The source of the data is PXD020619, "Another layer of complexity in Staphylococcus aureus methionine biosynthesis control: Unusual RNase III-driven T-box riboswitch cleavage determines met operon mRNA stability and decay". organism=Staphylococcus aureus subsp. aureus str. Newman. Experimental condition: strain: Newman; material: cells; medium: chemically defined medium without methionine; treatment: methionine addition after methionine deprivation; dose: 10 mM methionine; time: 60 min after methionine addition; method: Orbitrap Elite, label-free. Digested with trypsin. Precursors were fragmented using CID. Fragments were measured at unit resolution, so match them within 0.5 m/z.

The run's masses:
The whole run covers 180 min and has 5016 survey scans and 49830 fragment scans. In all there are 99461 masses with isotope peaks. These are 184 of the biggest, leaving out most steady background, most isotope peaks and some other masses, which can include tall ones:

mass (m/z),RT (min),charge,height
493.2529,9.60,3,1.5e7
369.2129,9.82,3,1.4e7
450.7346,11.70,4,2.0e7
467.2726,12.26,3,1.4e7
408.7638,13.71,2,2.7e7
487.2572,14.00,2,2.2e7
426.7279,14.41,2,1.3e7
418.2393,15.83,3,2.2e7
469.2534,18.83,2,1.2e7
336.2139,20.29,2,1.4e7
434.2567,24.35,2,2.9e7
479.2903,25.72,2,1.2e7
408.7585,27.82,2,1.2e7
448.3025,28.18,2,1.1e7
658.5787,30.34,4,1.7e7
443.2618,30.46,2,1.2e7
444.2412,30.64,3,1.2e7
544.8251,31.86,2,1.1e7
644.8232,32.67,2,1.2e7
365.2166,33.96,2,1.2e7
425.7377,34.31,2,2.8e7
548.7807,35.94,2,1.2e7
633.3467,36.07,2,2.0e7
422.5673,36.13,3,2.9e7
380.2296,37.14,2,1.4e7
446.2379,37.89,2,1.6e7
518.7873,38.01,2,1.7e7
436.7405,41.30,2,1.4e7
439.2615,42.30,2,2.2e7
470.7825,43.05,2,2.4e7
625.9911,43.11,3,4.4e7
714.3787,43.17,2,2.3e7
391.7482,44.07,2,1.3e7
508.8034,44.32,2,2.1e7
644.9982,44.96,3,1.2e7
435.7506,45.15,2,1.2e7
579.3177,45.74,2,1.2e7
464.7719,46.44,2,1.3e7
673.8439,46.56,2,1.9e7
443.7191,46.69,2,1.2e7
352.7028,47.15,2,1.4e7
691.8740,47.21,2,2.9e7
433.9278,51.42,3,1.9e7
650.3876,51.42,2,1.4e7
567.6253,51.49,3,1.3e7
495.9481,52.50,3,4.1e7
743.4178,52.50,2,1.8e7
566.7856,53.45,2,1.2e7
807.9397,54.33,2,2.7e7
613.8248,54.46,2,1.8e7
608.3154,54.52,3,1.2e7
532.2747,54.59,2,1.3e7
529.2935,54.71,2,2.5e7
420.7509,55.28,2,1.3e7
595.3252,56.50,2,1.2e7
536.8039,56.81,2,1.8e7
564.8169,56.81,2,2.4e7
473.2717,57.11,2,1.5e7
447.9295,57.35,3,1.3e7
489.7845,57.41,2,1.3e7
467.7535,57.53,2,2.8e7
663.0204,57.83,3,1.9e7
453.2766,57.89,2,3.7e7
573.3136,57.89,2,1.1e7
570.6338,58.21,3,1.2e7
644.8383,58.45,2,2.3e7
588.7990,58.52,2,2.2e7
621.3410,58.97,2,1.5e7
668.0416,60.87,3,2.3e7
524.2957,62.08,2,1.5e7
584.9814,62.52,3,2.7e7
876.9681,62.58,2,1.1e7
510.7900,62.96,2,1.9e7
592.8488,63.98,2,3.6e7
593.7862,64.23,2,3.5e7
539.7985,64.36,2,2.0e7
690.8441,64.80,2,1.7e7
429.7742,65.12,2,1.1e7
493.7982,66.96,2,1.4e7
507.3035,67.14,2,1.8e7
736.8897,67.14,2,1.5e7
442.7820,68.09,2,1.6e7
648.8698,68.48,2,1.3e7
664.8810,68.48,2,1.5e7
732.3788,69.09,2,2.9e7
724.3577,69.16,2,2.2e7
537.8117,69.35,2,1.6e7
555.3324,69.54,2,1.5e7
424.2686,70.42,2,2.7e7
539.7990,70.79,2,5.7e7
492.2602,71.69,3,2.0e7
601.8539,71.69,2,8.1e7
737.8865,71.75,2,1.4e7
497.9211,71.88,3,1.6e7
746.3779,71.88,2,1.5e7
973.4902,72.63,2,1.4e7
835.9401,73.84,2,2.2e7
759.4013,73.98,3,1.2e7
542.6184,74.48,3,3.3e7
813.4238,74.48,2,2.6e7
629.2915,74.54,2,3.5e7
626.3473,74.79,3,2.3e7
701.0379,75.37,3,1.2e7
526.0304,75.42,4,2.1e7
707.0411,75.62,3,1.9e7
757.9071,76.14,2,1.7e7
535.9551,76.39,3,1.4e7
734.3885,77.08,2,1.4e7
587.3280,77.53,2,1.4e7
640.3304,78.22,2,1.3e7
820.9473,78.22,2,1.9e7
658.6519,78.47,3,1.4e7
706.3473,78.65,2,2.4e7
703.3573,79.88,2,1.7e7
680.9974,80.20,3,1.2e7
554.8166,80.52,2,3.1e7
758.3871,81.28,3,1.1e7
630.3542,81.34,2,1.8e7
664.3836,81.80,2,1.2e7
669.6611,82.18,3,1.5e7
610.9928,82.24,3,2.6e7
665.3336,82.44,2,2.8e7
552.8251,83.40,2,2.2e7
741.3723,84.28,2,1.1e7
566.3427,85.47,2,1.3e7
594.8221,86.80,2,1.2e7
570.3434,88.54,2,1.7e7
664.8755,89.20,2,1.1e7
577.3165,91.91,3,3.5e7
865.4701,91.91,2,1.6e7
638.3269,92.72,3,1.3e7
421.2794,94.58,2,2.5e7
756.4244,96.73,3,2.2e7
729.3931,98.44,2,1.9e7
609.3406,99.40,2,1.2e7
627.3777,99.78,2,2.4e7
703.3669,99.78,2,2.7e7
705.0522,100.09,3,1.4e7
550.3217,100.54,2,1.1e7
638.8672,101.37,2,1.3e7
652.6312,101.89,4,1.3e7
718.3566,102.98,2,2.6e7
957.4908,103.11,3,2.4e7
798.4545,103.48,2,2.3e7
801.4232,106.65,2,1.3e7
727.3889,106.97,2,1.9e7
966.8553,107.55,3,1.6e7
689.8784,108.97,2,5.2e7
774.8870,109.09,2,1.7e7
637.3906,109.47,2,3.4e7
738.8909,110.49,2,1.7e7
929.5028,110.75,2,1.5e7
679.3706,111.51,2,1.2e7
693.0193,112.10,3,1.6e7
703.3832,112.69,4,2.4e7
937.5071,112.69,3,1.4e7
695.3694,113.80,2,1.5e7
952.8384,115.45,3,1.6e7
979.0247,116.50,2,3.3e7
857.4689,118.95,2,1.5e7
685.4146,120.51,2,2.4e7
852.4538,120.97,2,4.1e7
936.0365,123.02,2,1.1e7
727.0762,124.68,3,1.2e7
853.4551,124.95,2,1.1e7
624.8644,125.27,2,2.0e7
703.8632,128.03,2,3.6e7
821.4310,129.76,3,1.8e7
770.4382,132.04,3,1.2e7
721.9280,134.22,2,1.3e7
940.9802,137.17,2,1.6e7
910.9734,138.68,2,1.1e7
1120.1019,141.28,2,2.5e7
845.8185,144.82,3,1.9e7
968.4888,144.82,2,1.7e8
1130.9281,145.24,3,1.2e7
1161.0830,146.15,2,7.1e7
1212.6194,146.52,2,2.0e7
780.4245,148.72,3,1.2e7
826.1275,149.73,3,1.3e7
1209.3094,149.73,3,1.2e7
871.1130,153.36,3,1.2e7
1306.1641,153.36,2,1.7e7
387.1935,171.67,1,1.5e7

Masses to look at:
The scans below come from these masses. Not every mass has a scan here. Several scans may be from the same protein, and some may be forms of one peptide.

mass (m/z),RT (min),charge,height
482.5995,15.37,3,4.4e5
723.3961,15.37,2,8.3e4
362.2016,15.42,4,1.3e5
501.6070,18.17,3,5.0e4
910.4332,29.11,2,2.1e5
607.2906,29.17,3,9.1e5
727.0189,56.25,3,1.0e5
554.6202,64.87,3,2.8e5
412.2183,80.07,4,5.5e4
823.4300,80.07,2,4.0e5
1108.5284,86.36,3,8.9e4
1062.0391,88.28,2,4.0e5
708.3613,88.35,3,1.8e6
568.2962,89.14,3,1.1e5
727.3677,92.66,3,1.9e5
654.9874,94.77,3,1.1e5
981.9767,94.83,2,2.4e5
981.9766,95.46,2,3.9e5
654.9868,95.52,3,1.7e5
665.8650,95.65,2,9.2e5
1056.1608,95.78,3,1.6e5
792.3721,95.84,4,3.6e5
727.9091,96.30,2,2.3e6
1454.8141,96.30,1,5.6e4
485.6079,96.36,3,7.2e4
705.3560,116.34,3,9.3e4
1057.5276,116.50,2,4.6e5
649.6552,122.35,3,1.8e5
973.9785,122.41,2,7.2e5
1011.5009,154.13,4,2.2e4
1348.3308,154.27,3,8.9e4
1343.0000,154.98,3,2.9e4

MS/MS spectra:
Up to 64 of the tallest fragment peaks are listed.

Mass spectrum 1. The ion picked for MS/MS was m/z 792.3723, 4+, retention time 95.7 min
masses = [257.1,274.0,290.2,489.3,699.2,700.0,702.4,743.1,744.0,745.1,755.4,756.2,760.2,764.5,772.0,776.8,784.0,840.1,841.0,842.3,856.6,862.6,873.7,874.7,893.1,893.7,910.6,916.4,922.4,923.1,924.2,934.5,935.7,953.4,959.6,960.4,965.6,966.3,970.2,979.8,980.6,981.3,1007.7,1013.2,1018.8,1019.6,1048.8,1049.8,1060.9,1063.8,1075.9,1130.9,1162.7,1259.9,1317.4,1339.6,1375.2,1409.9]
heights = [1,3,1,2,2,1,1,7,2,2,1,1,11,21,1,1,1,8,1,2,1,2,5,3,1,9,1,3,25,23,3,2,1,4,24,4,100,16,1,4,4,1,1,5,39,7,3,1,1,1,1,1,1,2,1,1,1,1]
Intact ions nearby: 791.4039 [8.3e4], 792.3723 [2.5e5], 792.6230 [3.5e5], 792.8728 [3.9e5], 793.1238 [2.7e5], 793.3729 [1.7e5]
Possible identities:
- IC(cam)ESC(cam)GTTYHLVFNPPKVEGIC(cam)DIDGGK - high
From: Adenylate kinase (adk, P65201)
Explained peaks:
mz,ion
764.5,y(7)
934.5,y(9)
743.1,y(14)²⁺
873.7,y(16)²⁺
923.1,y(17)²⁺
979.8,y(18)²⁺
840.1,y(23)³⁺
922.4,y(25)³⁺
965.6,y(26)³⁺
1018.8,y(27)³⁺
274.0,b(2)
893.7,b(23)³⁺
916.4,y(9)-H2O

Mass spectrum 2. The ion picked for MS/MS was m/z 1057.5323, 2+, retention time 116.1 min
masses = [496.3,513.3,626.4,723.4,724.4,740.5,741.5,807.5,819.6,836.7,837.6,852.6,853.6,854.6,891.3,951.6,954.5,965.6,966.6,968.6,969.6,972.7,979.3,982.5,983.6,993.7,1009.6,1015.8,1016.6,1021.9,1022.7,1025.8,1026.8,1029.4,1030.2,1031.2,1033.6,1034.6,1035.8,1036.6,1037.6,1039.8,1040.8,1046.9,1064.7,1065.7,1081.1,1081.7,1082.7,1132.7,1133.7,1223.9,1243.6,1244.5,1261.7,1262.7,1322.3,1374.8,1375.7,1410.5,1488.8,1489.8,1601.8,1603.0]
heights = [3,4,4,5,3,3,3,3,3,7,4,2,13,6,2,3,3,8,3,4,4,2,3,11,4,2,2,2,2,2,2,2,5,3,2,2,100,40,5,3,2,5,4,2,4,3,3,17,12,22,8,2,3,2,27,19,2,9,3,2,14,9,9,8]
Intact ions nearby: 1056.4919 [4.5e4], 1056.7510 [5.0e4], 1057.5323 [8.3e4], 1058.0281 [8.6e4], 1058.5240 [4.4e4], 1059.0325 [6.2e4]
Possible identities:
- NIDAVINIEVPEEELM(ox)NR - fairly high
From: Adenylate kinase (adk, P65201)
Explained peaks:
mz,ion
807.5,y(6)
1033.6,y(8)
1132.7,y(9)
1261.7,y(10)
1374.8,y(11)
1488.8,y(12)
1601.8,y(13)
513.3,b(5)
626.4,b(6)
740.5,b(7)
853.6,b(8)
982.5,b(9)
1081.7,b(10)
1243.6,y(10)-H2O
496.3,b(5)-NH3
723.4,b(7)-NH3
965.6,b(9)-NH3
1064.7,b(10)-NH3
724.4,b(7)-NH3 iso1
854.6,b(8) iso1
966.6,b(9)-NH3 iso1
983.6,b(9) iso1
1034.6,y(8) iso1
1065.7,b(10)-NH3 iso1
1082.7,b(10) iso1
1133.7,y(9) iso1
1244.5,y(10)-H2O iso1
1262.7,y(10) iso1
1375.7,y(11) iso1
1489.8,y(12) iso1
1603.0,y(13) iso1

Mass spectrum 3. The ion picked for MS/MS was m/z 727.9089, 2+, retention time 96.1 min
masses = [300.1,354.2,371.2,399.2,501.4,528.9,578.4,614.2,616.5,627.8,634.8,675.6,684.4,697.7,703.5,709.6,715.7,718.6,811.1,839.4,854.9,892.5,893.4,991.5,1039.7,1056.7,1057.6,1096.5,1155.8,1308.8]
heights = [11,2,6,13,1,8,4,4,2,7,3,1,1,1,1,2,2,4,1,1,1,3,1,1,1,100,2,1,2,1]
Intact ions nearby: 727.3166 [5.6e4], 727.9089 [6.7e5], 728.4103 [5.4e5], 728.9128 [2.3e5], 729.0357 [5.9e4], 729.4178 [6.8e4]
Possible identities:
- GELVPDEVTVGIVK - high
From: Adenylate kinase (adk, P65201)
Explained peaks:
mz,ion
616.5,y(6)
715.7,y(7)
1056.7,y(10)
528.9,y(10)²⁺
1155.8,y(11)
578.4,y(11)²⁺
634.8,y(12)²⁺
300.1,b(3)
399.2,b(4)
1308.8,b(13)
371.2,a(4)
1057.6,y(10) iso1

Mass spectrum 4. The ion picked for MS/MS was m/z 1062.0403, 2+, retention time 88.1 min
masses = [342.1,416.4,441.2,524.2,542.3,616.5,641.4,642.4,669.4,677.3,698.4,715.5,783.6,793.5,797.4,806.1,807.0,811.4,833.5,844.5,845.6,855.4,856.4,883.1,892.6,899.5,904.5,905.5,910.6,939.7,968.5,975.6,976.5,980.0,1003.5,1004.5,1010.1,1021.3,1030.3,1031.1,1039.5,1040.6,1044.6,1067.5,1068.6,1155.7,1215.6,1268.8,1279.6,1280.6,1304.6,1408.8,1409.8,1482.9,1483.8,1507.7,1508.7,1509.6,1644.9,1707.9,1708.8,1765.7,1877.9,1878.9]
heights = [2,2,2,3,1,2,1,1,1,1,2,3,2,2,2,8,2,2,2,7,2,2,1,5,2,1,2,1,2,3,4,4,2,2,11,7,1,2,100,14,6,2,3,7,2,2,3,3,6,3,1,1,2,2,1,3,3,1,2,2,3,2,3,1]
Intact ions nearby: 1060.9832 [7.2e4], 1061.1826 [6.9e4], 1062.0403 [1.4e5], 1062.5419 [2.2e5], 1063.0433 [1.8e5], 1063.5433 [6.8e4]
Relative to scan 3, this peptide measures about 668.26 Da heavier. Recurring here: that scan's y(6) and y(7). Shifted by that mass: that scan's b(3) to 968.5 (b(8) here), b(4) to 1067.5 (b(9) here).
Possible identities:
- SYM(ox)DRGELVPDEVTVGIVK - high
From: Adenylate kinase (adk, P65201)
Explained peaks:
mz,ion
616.5,y(6)
715.5,y(7)
844.5,y(8)
1268.8,y(12)
806.1,y(15)²⁺
855.4,b(7)
968.5,b(8)
1067.5,b(9)
1279.6,b(11)
1507.7,b(13)
1877.9,b(17)
845.6,y(8) iso1
856.4,b(7) iso1
1068.6,b(9) iso1
1280.6,b(11) iso1
1508.7,b(13) iso1
1878.9,b(17) iso1

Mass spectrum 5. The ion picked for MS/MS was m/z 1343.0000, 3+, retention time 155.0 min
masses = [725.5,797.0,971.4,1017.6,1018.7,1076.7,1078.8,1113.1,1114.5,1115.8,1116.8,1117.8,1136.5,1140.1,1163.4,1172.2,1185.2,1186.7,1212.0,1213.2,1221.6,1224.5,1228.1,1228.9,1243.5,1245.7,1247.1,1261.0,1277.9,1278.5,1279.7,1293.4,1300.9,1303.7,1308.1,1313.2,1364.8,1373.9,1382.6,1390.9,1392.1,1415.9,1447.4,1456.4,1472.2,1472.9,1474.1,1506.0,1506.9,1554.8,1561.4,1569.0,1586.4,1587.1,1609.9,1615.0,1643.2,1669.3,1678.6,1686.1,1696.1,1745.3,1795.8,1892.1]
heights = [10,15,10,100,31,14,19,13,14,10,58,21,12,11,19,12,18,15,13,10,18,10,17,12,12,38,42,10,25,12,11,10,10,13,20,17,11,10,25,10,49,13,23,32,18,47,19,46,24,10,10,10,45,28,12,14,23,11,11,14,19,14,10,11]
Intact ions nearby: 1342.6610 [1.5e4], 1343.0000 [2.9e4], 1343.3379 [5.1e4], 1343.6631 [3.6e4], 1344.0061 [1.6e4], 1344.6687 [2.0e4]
Possible identities:
- TIEQAEALN(deam)NIMSELDRNIDAVINIEVPEEELMNR - very low
- TIEQAEALNNIMSELDRN(deam)IDAVINIEVPEEELMNR - very low
- TIEQAEALNN(deam)IMSELDRNIDAVINIEVPEEELMNR - very low
From: Adenylate kinase (adk, P65201), if the peptide is right
Explained peaks for the first candidate:
mz,ion
1017.6,y(8)
1116.8,y(9)
1245.7,y(10)
1472.9,y(12)
1185.2,y(20)²⁺
1472.2,y(25)²⁺
1586.4,y(27)²⁺
1643.2,y(28)²⁺
1678.6,y(29)²⁺
971.4,b(9)
1136.5,b(20)²⁺
1172.2,b(21)²⁺
1221.6,b(22)²⁺
1278.5,b(23)²⁺
1392.1,b(25)²⁺
1456.4,b(26)²⁺
1506.0,b(27)²⁺
1569.0,y(13)-NH3
725.5,b(7)-H2O
1447.4,b(26)-H2O²⁺
1609.9,b(29)-H2O²⁺
1018.7,y(8) iso1
1117.8,y(9) iso1
1474.1,y(12) iso1

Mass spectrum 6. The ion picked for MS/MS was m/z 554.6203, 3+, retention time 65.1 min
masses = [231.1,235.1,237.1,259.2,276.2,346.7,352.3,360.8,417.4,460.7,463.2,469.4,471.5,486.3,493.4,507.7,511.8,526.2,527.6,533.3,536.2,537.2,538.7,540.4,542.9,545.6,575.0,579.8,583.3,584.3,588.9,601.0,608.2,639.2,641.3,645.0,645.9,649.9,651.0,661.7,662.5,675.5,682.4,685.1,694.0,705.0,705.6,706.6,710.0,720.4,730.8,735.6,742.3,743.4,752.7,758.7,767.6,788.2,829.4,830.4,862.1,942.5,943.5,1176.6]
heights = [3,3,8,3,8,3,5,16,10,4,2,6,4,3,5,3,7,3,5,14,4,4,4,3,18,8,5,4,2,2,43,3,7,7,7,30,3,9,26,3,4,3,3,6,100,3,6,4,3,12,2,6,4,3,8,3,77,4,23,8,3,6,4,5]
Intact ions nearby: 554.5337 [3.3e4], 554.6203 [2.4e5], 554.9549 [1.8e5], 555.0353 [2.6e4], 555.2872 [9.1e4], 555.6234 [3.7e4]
Possible identities:
- KFPIPHISTGDM(ox)FR - high
From: Adenylate kinase (adk, P65201)
Explained peaks:
mz,ion
584.3,y(4)
641.3,y(5)
742.3,y(6)
829.4,y(7)
942.5,y(8)
1176.6,y(10)
588.9,y(10)²⁺
645.0,y(11)²⁺
694.0,y(12)²⁺
767.6,y(13)²⁺
276.2,b(2)
486.3,b(4)
583.3,b(5)
720.4,b(6)
417.4,b(7)²⁺
259.2,b(2)-NH3
360.8,b(6)²⁺ or y(9)³⁺
830.4,y(7) iso1
943.5,y(8) iso1

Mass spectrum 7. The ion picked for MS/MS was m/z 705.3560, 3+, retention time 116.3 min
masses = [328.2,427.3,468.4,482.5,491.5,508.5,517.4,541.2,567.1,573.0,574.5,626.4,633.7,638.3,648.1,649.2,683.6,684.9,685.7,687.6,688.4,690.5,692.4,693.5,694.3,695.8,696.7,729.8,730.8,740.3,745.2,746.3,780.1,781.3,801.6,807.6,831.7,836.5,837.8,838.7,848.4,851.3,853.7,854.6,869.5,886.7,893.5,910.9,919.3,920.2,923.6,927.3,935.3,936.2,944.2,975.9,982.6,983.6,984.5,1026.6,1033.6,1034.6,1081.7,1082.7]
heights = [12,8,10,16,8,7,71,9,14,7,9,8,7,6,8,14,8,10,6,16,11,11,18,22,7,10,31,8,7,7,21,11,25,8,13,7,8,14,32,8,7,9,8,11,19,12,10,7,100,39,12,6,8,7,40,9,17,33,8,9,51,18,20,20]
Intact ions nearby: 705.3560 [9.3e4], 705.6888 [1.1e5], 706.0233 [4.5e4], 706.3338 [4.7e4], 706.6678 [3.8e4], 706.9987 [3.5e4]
The same neutral mass as scan 2, at another charge and at about the same time. Recurring here: scan 2's b(6), b(7), b(8), b(9), b(10), y(6) and y(8).
Possible identities:
- NIDAVINIEVPEEELM(ox)NR - high
From: Adenylate kinase (adk, P65201)
Explained peaks:
mz,ion
807.6,y(6)
1033.6,y(8)
517.4,y(8)²⁺
567.1,y(9)²⁺
745.2,y(12)²⁺
801.6,y(13)²⁺
851.3,y(14)²⁺
886.7,y(15)²⁺
944.2,y(16)²⁺
626.4,b(6)
740.3,b(7)
853.7,b(8)
982.6,b(9)
1081.7,b(10)
541.2,b(10)²⁺
836.5,b(8)-NH3
1034.6,y(8) iso1

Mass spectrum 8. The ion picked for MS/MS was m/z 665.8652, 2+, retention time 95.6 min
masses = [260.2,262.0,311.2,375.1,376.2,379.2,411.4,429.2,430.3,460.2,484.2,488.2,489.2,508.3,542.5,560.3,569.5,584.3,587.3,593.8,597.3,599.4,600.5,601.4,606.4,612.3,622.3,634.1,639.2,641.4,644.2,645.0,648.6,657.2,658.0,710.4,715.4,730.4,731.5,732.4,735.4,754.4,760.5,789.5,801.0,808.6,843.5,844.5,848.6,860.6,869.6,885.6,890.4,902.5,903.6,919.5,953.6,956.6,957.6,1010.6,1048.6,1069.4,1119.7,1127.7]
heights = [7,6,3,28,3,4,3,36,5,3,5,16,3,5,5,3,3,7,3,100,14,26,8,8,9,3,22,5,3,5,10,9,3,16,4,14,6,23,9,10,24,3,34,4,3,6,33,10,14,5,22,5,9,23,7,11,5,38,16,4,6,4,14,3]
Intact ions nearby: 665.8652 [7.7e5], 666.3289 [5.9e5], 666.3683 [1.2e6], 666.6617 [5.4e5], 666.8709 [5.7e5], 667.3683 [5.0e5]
Possible identities:
- M(ox)NIILMGLPGAGK - high
From: Adenylate kinase (adk, P65201)
Explained peaks:
mz,ion
429.2,y(5)
542.5,y(6)
599.4,y(7)
730.4,y(8)
843.5,y(9)
956.6,y(10)
262.0,b(2)
375.1,b(3)
488.2,b(4)
601.4,b(5)
732.4,b(6)
789.5,b(7)
902.5,b(8)
1127.7,b(11)
584.3,b(5)-NH3
715.4,b(6)-NH3
460.2,a(4)
376.2,b(3) iso1
430.3,y(5) iso1
489.2,b(4) iso1
600.5,y(7) iso1
731.5,y(8) iso1
844.5,y(9) iso1
903.6,b(8) iso1
957.6,y(10) iso1

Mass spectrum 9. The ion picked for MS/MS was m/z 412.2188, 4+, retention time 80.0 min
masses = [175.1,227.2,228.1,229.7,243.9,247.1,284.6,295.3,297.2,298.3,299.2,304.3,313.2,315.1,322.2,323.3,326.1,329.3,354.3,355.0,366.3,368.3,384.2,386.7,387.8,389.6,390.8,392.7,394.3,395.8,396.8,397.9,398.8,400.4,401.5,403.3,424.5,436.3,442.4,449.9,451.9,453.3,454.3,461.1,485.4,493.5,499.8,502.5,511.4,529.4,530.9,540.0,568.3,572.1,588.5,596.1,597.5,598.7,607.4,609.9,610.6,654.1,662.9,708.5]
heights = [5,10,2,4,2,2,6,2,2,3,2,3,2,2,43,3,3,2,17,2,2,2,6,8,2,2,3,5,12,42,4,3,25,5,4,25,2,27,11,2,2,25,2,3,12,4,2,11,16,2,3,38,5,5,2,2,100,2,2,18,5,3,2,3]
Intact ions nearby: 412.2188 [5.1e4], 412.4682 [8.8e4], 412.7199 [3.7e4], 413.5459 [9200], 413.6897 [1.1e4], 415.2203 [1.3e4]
Possible identities:
- KFPIPHISTGDMFR - high
From: Adenylate kinase (adk, P65201)
Explained peaks:
mz,ion
175.1,y(1)
322.2,y(2)
453.3,y(3)
227.2,y(3)²⁺
568.3,y(4)
511.4,b(9)²⁺
540.0,b(10)²⁺
597.5,b(11)²⁺
442.4,b(12)³⁺
502.5,b(9)-H2O²⁺
454.3,y(3) iso1

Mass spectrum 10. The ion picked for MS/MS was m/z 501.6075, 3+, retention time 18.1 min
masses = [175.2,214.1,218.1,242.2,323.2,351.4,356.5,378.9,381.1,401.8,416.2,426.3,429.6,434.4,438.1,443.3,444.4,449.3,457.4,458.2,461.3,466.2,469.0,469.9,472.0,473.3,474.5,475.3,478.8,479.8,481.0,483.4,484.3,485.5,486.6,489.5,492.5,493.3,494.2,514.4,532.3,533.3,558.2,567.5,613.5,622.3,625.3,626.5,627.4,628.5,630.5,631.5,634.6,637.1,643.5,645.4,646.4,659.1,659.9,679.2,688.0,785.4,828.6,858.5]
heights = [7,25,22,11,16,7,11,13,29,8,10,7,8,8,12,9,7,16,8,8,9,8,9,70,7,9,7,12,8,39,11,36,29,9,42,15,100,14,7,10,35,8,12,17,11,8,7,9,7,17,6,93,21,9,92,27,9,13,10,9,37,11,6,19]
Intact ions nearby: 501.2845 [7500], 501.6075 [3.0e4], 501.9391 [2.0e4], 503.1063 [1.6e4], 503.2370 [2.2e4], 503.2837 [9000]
Possible identities:
- (cam)-AIKEETELGKEAK - medium
From: Adenylate kinase (adk, P65201), if the peptide is right
Explained peaks:
mz,ion
218.1,y(2)
475.3,y(4)
532.3,y(5)
645.4,y(6)
323.2,y(6)²⁺
567.5,y(10)²⁺
631.5,y(11)²⁺
688.0,y(12)²⁺
242.2,b(2)
858.5,b(7)
486.6,b(8)²⁺
643.5,b(11)²⁺
457.4,y(4)-H2O
458.2,y(4)-NH3
214.1,a(2)
378.9,y(10)³⁺ or y(7)-H2O²⁺
679.2,b(12)²⁺ or y(12)-H2O²⁺
533.3,y(5) iso1
646.4,y(6) iso1

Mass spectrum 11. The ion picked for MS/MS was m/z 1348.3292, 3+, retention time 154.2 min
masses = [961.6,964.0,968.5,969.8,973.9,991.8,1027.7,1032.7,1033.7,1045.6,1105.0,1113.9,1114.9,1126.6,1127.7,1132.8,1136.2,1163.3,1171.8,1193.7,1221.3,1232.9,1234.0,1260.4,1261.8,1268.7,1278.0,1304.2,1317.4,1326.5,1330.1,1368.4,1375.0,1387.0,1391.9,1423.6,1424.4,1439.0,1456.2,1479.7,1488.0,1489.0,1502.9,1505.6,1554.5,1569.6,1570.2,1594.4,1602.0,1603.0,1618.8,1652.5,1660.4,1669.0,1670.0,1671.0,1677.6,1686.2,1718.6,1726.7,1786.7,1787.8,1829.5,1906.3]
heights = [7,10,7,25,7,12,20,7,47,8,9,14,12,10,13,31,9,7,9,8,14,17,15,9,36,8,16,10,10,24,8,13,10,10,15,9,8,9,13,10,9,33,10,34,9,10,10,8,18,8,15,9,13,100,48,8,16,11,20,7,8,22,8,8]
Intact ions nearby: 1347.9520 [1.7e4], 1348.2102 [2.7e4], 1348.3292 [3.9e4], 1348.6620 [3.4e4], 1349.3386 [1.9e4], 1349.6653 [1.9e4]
Compared with scan 2, the neutral mass is about 1928.92 Da heavier. Shared peaks include scan 2's y(8), y(9), y(10), y(11), y(12) and y(13).
Possible identities:
- TIEQAEALNNIMSELDRN(deam)IDAVINIEVPEEELM(ox)NR - low
- TIEQAEALNN(deam)IMSELDRNIDAVINIEVPEEELM(ox)NR - very low
- TIEQAEALN(deam)NIMSELDRNIDAVINIEVPEEELM(ox)NR - very low
From: Adenylate kinase (adk, P65201), if the peptide is right
Explained peaks for the first candidate:
mz,ion
1033.7,y(8)
1132.8,y(9)
1261.8,y(10)
1375.0,y(11)
1489.0,y(12)
1602.0,y(13)
1193.7,y(20)²⁺
1594.4,y(27)²⁺
1786.7,y(31)²⁺
1391.9,b(25)²⁺
1554.5,b(28)²⁺
1906.3,y(33)-H2O²⁺
1163.3,b(21)-H2O²⁺
1326.5,b(24)-H2O²⁺
1603.0,y(13) iso1

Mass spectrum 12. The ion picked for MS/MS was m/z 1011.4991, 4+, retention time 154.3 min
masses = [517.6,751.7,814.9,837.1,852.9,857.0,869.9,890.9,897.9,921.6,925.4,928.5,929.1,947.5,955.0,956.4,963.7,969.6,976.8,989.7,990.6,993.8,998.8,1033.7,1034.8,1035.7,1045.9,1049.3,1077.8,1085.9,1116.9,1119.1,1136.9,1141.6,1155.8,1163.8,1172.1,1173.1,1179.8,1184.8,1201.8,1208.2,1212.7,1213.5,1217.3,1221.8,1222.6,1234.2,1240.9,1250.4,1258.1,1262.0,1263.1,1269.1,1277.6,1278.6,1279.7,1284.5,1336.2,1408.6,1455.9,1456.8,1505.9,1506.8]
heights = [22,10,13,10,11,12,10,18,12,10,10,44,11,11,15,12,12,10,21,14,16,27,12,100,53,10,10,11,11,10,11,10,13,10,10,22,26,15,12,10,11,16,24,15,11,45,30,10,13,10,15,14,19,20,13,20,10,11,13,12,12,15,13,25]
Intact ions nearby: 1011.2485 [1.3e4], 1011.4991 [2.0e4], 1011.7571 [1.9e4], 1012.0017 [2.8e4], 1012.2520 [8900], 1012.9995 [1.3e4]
Possible identities: unknown

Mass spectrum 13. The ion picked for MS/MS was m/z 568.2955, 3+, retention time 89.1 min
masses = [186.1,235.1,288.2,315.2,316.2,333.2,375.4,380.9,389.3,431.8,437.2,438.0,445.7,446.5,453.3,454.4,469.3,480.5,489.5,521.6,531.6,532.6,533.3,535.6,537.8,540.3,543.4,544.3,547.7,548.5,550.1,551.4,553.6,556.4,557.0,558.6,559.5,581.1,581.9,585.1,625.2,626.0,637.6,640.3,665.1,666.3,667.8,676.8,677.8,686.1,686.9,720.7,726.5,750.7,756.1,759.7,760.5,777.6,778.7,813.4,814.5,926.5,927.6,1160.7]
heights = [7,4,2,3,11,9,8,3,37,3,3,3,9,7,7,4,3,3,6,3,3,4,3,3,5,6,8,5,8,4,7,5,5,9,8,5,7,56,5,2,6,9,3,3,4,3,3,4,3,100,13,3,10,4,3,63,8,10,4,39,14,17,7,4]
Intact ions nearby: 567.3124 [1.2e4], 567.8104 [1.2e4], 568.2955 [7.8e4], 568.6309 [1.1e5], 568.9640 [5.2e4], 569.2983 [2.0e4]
Possible identities:
- (cam)-KFPIPHISTGDMFR - low
- K(cam)FPIPHISTGDMFR - low
From: Adenylate kinase (adk, P65201)
Explained peaks for the first candidate:
mz,ion
453.3,y(3)
625.2,y(5)
726.5,y(6)
813.4,y(7)
926.5,y(8)
532.6,y(9)²⁺
1160.7,y(10)
581.1,y(10)²⁺
637.6,y(11)²⁺
686.1,y(12)²⁺
759.7,y(13)²⁺
186.1,b(1)
333.2,b(2)
543.4,b(4)
777.6,b(6)
389.3,b(6)²⁺
445.7,b(7)²⁺
489.5,b(8)²⁺
626.0,b(11)²⁺
316.2,b(2)-NH3
778.7,b(6) iso1
814.5,y(7) iso1
927.6,y(8) iso1

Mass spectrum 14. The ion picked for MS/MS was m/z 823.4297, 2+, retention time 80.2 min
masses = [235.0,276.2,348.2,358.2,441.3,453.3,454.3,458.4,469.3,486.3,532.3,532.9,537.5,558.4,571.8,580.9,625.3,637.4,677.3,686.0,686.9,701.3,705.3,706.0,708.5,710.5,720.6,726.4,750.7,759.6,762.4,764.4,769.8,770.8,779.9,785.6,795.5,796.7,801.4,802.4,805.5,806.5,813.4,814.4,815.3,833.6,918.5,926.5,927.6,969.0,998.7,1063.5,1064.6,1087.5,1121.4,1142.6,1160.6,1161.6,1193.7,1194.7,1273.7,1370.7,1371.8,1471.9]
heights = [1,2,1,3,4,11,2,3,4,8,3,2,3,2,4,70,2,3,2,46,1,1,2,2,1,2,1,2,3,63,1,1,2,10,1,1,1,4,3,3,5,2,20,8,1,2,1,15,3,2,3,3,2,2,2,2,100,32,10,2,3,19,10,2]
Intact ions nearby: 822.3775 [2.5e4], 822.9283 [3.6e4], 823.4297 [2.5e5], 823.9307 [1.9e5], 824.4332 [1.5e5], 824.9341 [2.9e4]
Compared with scan 6, the neutral mass is about 15.99 Da lighter. Recurring here: that scan's b(4). Moved by the same mass, divided by the ion's charge: that scan's y(6) to 726.4, y(7) to 813.4, y(8) to 926.5, y(10) to 1160.6, y(10)²⁺ to 580.9.
Possible identities:
- KFPIPHISTGDMFR - high
From: Adenylate kinase (adk, P65201)
Explained peaks:
mz,ion
453.3,y(3)
726.4,y(6)
813.4,y(7)
926.5,y(8)
1063.5,y(9)
532.3,y(9)²⁺
1160.6,y(10)
580.9,y(10)²⁺
1273.7,y(11)
637.4,y(11)²⁺
1370.7,y(12)
686.0,y(12)²⁺
759.6,y(13)²⁺
486.3,b(4)
1193.7,b(11)
1471.9,b(13)
571.8,y(10)-H2O²⁺
469.3,b(4)-NH3
458.4,a(4)
805.5,a(7)
454.3,y(3) iso1
927.6,y(8) iso1
1064.6,y(9) iso1
1161.6,y(10) iso1
1194.7,b(11) iso1
1371.8,y(12) iso1

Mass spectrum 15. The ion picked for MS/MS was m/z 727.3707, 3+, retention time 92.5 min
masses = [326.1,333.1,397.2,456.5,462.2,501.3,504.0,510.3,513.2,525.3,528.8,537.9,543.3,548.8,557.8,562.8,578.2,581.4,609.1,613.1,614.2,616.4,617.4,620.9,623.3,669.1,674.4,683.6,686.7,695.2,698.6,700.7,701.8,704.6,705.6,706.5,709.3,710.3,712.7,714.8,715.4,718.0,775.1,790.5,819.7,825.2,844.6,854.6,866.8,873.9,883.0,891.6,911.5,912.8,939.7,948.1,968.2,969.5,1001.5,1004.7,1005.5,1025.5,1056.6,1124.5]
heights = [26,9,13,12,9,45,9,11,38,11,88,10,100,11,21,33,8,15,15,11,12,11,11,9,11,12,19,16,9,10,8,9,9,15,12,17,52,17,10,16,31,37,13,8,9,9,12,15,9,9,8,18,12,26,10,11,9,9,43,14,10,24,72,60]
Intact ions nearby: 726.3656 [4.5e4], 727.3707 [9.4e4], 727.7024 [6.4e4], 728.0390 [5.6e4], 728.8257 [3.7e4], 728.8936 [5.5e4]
Compared with scan 4, the neutral mass is about 57.02 Da heavier. Shared peaks include scan 4's y(6), y(7) and y(8). Moved by the same mass: that scan's b(8) to 1025.5, b(9) to 1124.5.
Possible identities:
- (cam)-SYM(ox)DRGELVPDEVTVGIVK - medium
- SYM(ox)D(cam)RGELVPDEVTVGIVK - very low
From: Adenylate kinase (adk, P65201), if the peptide is right
Explained peaks for the first candidate:
mz,ion
616.4,y(6)
715.4,y(7)
844.6,y(8)
1056.6,y(10)
528.8,y(10)²⁺
1025.5,b(8)
513.2,b(8)²⁺
1124.5,b(9)
562.8,b(9)²⁺
669.1,b(11)²⁺
883.0,b(15)²⁺
911.5,b(16)²⁺
968.2,b(17)²⁺
709.3,b(5)-NH3
710.3,b(5)-NH3 iso1

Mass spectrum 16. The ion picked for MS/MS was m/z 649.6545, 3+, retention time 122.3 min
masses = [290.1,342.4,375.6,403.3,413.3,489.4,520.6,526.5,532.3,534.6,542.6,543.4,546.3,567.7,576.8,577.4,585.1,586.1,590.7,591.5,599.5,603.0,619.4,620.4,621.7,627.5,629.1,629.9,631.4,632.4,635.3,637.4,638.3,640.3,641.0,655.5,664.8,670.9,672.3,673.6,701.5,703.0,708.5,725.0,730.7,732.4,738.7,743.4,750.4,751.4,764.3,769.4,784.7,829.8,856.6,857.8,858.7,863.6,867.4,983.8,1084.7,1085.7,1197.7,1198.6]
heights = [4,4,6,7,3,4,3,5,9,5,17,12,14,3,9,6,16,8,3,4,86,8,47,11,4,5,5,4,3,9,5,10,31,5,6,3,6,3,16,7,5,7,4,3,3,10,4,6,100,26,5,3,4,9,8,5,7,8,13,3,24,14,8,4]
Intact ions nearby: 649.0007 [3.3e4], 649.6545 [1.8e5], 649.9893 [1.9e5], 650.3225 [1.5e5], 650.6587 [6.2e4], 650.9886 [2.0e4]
Possible identities:
- TIEQAEALNNIMSELDR - high
From: Adenylate kinase (adk, P65201)
Explained peaks:
mz,ion
403.3,y(3)
532.3,y(4)
619.4,y(5)
750.4,y(6)
863.6,y(7)
489.4,y(8)²⁺
546.3,y(9)²⁺
603.0,y(10)²⁺
638.3,y(11)²⁺
703.0,y(12)²⁺
738.7,y(13)²⁺
867.4,y(15)²⁺
672.3,b(6)
743.4,b(7)
856.6,b(8)
1084.7,b(10)
1197.7,b(11)
599.5,b(11)²⁺
708.5,b(13)²⁺
829.8,b(15)²⁺
732.4,y(6)-H2O
620.4,y(5) iso1
751.4,y(6) iso1
857.8,b(8) iso1
1085.7,b(10) iso1
1198.6,b(11) iso1

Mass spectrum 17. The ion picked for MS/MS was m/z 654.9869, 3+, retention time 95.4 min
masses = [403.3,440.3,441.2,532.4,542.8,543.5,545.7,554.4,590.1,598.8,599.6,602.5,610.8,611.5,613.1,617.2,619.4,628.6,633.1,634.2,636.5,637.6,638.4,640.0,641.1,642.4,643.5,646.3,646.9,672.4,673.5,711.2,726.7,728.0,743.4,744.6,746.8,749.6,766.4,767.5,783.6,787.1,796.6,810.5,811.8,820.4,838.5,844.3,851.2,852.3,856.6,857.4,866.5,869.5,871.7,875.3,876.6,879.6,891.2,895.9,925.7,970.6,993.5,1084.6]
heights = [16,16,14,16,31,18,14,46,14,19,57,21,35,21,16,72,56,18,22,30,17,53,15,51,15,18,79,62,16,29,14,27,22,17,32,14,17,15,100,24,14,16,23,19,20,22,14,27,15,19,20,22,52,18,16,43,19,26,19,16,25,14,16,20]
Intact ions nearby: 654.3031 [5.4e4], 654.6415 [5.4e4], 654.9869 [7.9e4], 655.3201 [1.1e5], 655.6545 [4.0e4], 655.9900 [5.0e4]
Against scan 16, this peptide measures about 16.00 Da heavier. Recurring here: that scan's b(6), b(7), b(10), b(11)²⁺, y(3), y(4) and y(5). Shifted by that mass, divided by the ion's charge: scan 16's y(6) to 766.4, y(7) to 879.6, y(9)²⁺ to 554.4, y(10)²⁺ to 610.8, y(11)²⁺ to 646.3.
Possible identities:
- TIEQAEALNNIM(ox)SELDR - high
From: Adenylate kinase (adk, P65201)
Explained peaks:
mz,ion
403.3,y(3)
532.4,y(4)
619.4,y(5)
766.4,y(6)
879.6,y(7)
993.5,y(8)
554.4,y(9)²⁺
610.8,y(10)²⁺
646.3,y(11)²⁺
810.5,y(14)²⁺
875.3,y(15)²⁺
672.4,b(6)
743.4,b(7)
970.6,b(9)
1084.6,b(10)
542.8,b(10)²⁺
599.6,b(11)²⁺
838.5,b(8)-H2O
673.5,b(6) iso1
767.5,y(6) iso1

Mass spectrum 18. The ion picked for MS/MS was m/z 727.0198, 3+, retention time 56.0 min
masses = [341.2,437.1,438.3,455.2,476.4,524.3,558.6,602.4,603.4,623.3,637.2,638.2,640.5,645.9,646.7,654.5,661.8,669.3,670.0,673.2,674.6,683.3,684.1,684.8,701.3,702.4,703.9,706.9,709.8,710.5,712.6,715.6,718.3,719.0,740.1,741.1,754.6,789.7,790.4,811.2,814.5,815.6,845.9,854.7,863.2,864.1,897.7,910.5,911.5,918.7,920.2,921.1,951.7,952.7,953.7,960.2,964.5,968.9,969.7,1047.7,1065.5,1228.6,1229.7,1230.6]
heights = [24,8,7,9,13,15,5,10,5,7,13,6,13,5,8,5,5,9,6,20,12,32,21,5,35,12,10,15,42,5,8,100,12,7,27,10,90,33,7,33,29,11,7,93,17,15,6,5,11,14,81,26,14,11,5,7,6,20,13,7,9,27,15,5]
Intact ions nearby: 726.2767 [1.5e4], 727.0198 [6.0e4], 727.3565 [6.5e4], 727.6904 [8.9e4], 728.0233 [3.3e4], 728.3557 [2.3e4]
Possible identities:
- RIC(cam)ESC(cam)GTTYHLVFNPPK - high
From: Adenylate kinase (adk, P65201)
Explained peaks:
mz,ion
341.2,y(3)
455.2,y(4)
602.4,y(5)
701.3,y(6)
814.5,y(7)
951.7,y(8)
476.4,y(8)²⁺
811.2,y(14)²⁺
964.5,b(8)
1065.5,b(9)
1228.6,b(10)
683.3,b(11)²⁺
740.1,b(12)²⁺
789.7,b(13)²⁺
920.2,b(15)²⁺
968.9,b(16)²⁺
524.3,b(9)-H2O²⁺
674.6,b(11)-H2O²⁺
863.2,b(14)²⁺ or b(7)
603.4,y(5) iso1
702.4,y(6) iso1
815.6,y(7) iso1
952.7,y(8) iso1
1229.7,b(10) iso1

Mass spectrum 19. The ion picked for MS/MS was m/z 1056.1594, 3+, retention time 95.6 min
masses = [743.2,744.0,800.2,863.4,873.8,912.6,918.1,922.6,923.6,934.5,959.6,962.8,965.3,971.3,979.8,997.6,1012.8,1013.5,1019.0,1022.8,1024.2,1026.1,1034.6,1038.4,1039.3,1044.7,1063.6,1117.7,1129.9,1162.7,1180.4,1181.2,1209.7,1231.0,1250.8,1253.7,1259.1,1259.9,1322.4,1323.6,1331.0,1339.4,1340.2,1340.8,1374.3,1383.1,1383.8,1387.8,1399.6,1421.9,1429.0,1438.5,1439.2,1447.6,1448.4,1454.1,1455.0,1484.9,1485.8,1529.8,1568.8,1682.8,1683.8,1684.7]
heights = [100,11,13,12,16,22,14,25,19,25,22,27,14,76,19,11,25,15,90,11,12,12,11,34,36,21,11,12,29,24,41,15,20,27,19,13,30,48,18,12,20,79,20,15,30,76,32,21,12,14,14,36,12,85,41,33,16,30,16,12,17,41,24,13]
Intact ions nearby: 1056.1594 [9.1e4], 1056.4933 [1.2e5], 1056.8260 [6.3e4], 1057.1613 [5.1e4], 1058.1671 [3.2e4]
Same neutral mass as scan 1, at another charge and at about the same time. Recurring here: scan 1's y(9), y(14)²⁺, y(16)²⁺, y(18)²⁺ and y(26)³⁺.
Possible identities:
- IC(cam)ESC(cam)GTTYHLVFNPPKVEGIC(cam)DIDGGK - high
From: Adenylate kinase (adk, P65201)
Explained peaks:
mz,ion
934.5,y(9)
1063.6,y(10)
1162.7,y(11)
1387.8,y(13)
1484.9,y(14)
743.2,y(14)²⁺
800.2,y(15)²⁺
873.8,y(16)²⁺
979.8,y(18)²⁺
1129.9,y(20)²⁺
1180.4,y(21)²⁺
1231.0,y(22)²⁺
1259.1,y(23)²⁺
1339.4,y(24)²⁺
1383.1,y(25)²⁺
1447.6,y(26)²⁺
965.3,y(26)³⁺
1209.7,b(10)
1568.8,b(13)
1682.8,b(14)
1454.1,b(25)²⁺
1485.8,y(14) iso1
1683.8,b(14) iso1

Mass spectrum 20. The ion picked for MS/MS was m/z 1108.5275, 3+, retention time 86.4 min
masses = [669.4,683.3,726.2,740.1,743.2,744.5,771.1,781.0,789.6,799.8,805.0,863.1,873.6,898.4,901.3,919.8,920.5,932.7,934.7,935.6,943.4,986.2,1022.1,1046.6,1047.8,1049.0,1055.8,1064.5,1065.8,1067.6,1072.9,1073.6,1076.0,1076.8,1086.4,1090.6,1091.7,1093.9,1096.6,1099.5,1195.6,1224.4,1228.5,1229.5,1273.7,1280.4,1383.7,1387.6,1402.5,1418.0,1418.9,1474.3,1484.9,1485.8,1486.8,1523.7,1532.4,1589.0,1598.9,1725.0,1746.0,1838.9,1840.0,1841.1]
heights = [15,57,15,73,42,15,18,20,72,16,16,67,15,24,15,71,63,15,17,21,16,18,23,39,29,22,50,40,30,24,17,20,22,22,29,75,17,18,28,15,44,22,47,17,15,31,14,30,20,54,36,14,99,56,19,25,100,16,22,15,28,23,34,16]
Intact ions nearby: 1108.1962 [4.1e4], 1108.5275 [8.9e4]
Possible identities:
- RIC(cam)ESC(cam)GTTYHLVFNPPKVEGIC(cam)DIDGGK at M+1 - fairly high
- RIC(cam)ESC(cam)GTTYHLVFN(deam)PPKVEGIC(cam)DIDGGK - very low
From: Adenylate kinase (adk, P65201)
Explained peaks for the first candidate:
mz,ion
1387.6,y(13)
1484.9,y(14)
743.2,y(14)²⁺
1598.9,y(15)
799.8,y(15)²⁺
873.6,y(16)²⁺
1228.5,b(10)
683.3,b(11)²⁺
740.1,b(12)²⁺
789.6,b(13)²⁺
1838.9,b(15)
919.8,b(15)²⁺
1280.4,b(22)²⁺
1418.0,b(24)²⁺
1474.3,b(25)²⁺
1589.0,b(28)²⁺
863.1,b(14)²⁺ or b(7)
1229.5,b(10) iso1
1485.8,y(14) iso1

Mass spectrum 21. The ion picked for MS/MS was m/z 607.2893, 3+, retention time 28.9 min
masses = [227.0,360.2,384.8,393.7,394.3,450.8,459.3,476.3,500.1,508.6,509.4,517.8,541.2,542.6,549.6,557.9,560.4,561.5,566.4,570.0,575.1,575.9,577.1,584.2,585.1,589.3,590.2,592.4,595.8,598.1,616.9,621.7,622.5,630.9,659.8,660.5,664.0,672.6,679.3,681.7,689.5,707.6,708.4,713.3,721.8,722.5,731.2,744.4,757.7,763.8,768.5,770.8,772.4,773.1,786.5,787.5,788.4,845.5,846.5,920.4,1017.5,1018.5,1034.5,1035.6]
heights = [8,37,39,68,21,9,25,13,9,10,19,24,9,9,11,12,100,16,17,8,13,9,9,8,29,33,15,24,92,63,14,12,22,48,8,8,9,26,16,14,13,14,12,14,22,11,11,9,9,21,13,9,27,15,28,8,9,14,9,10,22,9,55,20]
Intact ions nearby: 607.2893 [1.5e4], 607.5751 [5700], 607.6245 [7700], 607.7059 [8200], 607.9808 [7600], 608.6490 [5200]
Possible identities:
- LYQREDDNPETVANR - high
From: Adenylate kinase (adk, P65201)
Explained peaks:
mz,ion
360.2,y(3)
459.3,y(4)
560.4,y(5)
689.5,y(6)
786.5,y(7)
393.7,y(7)²⁺
450.8,y(8)²⁺
772.4,y(13)²⁺
570.0,y(14)³⁺
920.4,b(7)
1034.5,b(8)
517.8,b(8)²⁺
384.8,y(7)-H2O²⁺
788.4,b(6)-NH3
561.5,y(5) iso1
787.5,y(7) iso1
1035.6,b(8) iso1

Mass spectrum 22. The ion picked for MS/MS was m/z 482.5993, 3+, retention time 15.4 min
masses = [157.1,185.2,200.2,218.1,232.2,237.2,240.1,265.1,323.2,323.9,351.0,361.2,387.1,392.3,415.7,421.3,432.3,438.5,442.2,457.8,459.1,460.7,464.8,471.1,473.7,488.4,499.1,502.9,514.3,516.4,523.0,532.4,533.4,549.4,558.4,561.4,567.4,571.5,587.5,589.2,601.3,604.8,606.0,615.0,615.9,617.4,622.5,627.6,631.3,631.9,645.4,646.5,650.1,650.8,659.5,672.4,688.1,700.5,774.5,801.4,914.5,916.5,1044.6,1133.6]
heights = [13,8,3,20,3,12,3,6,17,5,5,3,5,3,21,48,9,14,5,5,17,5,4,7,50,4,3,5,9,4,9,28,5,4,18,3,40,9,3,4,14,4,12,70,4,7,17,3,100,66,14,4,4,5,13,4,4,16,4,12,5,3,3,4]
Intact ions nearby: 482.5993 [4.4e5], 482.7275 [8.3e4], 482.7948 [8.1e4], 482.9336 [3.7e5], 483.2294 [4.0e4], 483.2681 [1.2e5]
Possible identities:
- AIKEETELGKEAK - high
From: Adenylate kinase (adk, P65201)
Explained peaks:
mz,ion
218.1,y(2)
532.4,y(5)
645.4,y(6)
323.2,y(6)²⁺
774.5,y(7)
438.5,y(8)²⁺
502.9,y(9)²⁺
1133.6,y(10)
567.4,y(10)²⁺
631.3,y(11)²⁺
421.3,y(11)³⁺
688.1,y(12)²⁺
459.1,y(12)³⁺
185.2,b(2)
442.2,b(4)
571.5,b(5)
672.4,b(6)
801.4,b(7)
914.5,b(8)
457.8,b(8)²⁺
615.0,b(11)²⁺
200.2,y(2)-H2O
514.3,y(5)-H2O
558.4,y(10)-H2O²⁺
622.5,y(11)-H2O²⁺
606.0,b(11)-H2O²⁺
157.1,a(2) or b(3)²⁺
533.4,y(5) iso1
646.5,y(6) iso1

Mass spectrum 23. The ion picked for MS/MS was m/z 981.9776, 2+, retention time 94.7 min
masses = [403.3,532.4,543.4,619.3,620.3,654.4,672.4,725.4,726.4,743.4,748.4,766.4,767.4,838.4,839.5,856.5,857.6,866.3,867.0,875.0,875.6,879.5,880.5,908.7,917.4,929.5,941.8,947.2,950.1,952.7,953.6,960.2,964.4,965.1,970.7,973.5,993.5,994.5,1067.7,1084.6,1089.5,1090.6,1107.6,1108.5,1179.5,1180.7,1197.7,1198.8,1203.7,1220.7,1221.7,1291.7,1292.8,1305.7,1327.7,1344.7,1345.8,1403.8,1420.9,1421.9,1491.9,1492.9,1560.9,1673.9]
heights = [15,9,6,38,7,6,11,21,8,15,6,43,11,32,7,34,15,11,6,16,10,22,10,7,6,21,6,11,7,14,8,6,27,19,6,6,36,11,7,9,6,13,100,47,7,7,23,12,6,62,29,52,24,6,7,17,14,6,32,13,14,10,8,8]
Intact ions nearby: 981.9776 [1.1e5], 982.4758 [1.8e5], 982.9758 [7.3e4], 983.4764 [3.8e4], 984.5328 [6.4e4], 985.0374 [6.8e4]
The same neutral mass as scan 17, in a different charge state. Shared peaks include that scan's b(10), y(3), y(4), y(5), y(6), y(7), y(8) and y(15)²⁺.
Possible identities:
- TIEQAEALNNIM(ox)SELDR - high
From: Adenylate kinase (adk, P65201)
Explained peaks:
mz,ion
403.3,y(3)
532.4,y(4)
619.3,y(5)
766.4,y(6)
879.5,y(7)
993.5,y(8)
1107.6,y(9)
1220.7,y(10)
1291.7,y(11)
1420.9,y(12)
1491.9,y(13)
875.0,y(15)²⁺
543.4,b(5)
672.4,b(6)
743.4,b(7)
856.5,b(8)
970.7,b(9)
1084.6,b(10)
1197.7,b(11)
1344.7,b(12)
1560.9,b(14)
1673.9,b(15)
748.4,y(6)-H2O
1089.5,y(9)-H2O
1090.6,y(9)-NH3
1203.7,y(10)-NH3
654.4,b(6)-H2O
725.4,b(7)-H2O
838.4,b(8)-H2O
1179.5,b(11)-H2O
1327.7,b(12)-NH3
620.3,y(5) iso1
767.4,y(6) iso1
857.6,b(8) iso1
880.5,y(7) iso1
994.5,y(8) iso1
1108.5,y(9) iso1
1198.8,b(11) iso1
1221.7,y(10) iso1
1292.8,y(11) iso1
1345.8,b(12) iso1
1421.9,y(12) iso1
1492.9,y(13) iso1

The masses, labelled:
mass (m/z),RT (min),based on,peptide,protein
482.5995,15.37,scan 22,AIKEETELGKEAK,adk
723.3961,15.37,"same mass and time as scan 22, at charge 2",AIKEETELGKEAK,adk
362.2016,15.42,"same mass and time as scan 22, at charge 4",AIKEETELGKEAK,adk
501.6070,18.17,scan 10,(cam)-AIKEETELGKEAK (uncertain),"adk, if the peptide is right"
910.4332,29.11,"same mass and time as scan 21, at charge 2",LYQREDDNPETVANR,adk
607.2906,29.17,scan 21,LYQREDDNPETVANR,adk
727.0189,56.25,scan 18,RIC(cam)ESC(cam)GTTYHLVFNPPK,adk
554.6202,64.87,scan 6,KFPIPHISTGDM(ox)FR,adk
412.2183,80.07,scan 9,KFPIPHISTGDMFR,adk
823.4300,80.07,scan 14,KFPIPHISTGDMFR,adk
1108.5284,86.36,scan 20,RIC(cam)ESC(cam)GTTYHLVFNPPKVEGIC(cam)DIDGGK at M+1,adk
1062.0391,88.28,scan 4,SYM(ox)DRGELVPDEVTVGIVK,adk
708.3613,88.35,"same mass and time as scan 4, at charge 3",SYM(ox)DRGELVPDEVTVGIVK,adk
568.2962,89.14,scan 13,(cam)-KFPIPHISTGDMFR (site uncertain),adk
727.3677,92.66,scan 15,(cam)-SYM(ox)DRGELVPDEVTVGIVK (uncertain),"adk, if the peptide is right"
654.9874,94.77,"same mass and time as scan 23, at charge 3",TIEQAEALNNIM(ox)SELDR,adk
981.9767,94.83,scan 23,TIEQAEALNNIM(ox)SELDR,adk
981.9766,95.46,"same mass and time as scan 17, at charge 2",TIEQAEALNNIM(ox)SELDR,adk
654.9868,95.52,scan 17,TIEQAEALNNIM(ox)SELDR,adk
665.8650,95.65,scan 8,M(ox)NIILMGLPGAGK,adk
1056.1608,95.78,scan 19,IC(cam)ESC(cam)GTTYHLVFNPPKVEGIC(cam)DIDGGK,adk
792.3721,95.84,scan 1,IC(cam)ESC(cam)GTTYHLVFNPPKVEGIC(cam)DIDGGK,adk
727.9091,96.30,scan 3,GELVPDEVTVGIVK,adk
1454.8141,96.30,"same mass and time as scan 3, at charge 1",GELVPDEVTVGIVK,adk
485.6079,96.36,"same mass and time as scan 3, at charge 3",GELVPDEVTVGIVK,adk
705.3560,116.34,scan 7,NIDAVINIEVPEEELM(ox)NR,adk
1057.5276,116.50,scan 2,NIDAVINIEVPEEELM(ox)NR,adk
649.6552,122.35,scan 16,TIEQAEALNNIMSELDR,adk
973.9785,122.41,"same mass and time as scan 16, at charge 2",TIEQAEALNNIMSELDR,adk
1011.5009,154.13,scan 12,unknown,-
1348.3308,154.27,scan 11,TIEQAEALNNIMSELDRN(deam)IDAVINIEVPEEELM(ox)NR (uncertain),"adk, if the peptide is right"
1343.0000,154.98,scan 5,TIEQAEALN(deam)NIMSELDRNIDAVINIEVPEEELMNR (only a guess),"adk, if the peptide is right"

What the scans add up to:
- Scans 1, 2, 3, 4, 6, 7, 8, 9, 13, 14, 16, 17, 18, 19, 20, 21, 22 and 23: 11 peptides of Adenylate kinase (adk, P65201). These scans cover residues 1-13, 23-36, 38-69, 89-123 and 128-171 of its 215 residues. Scans 5, 10, 11 and 15 may belong here too.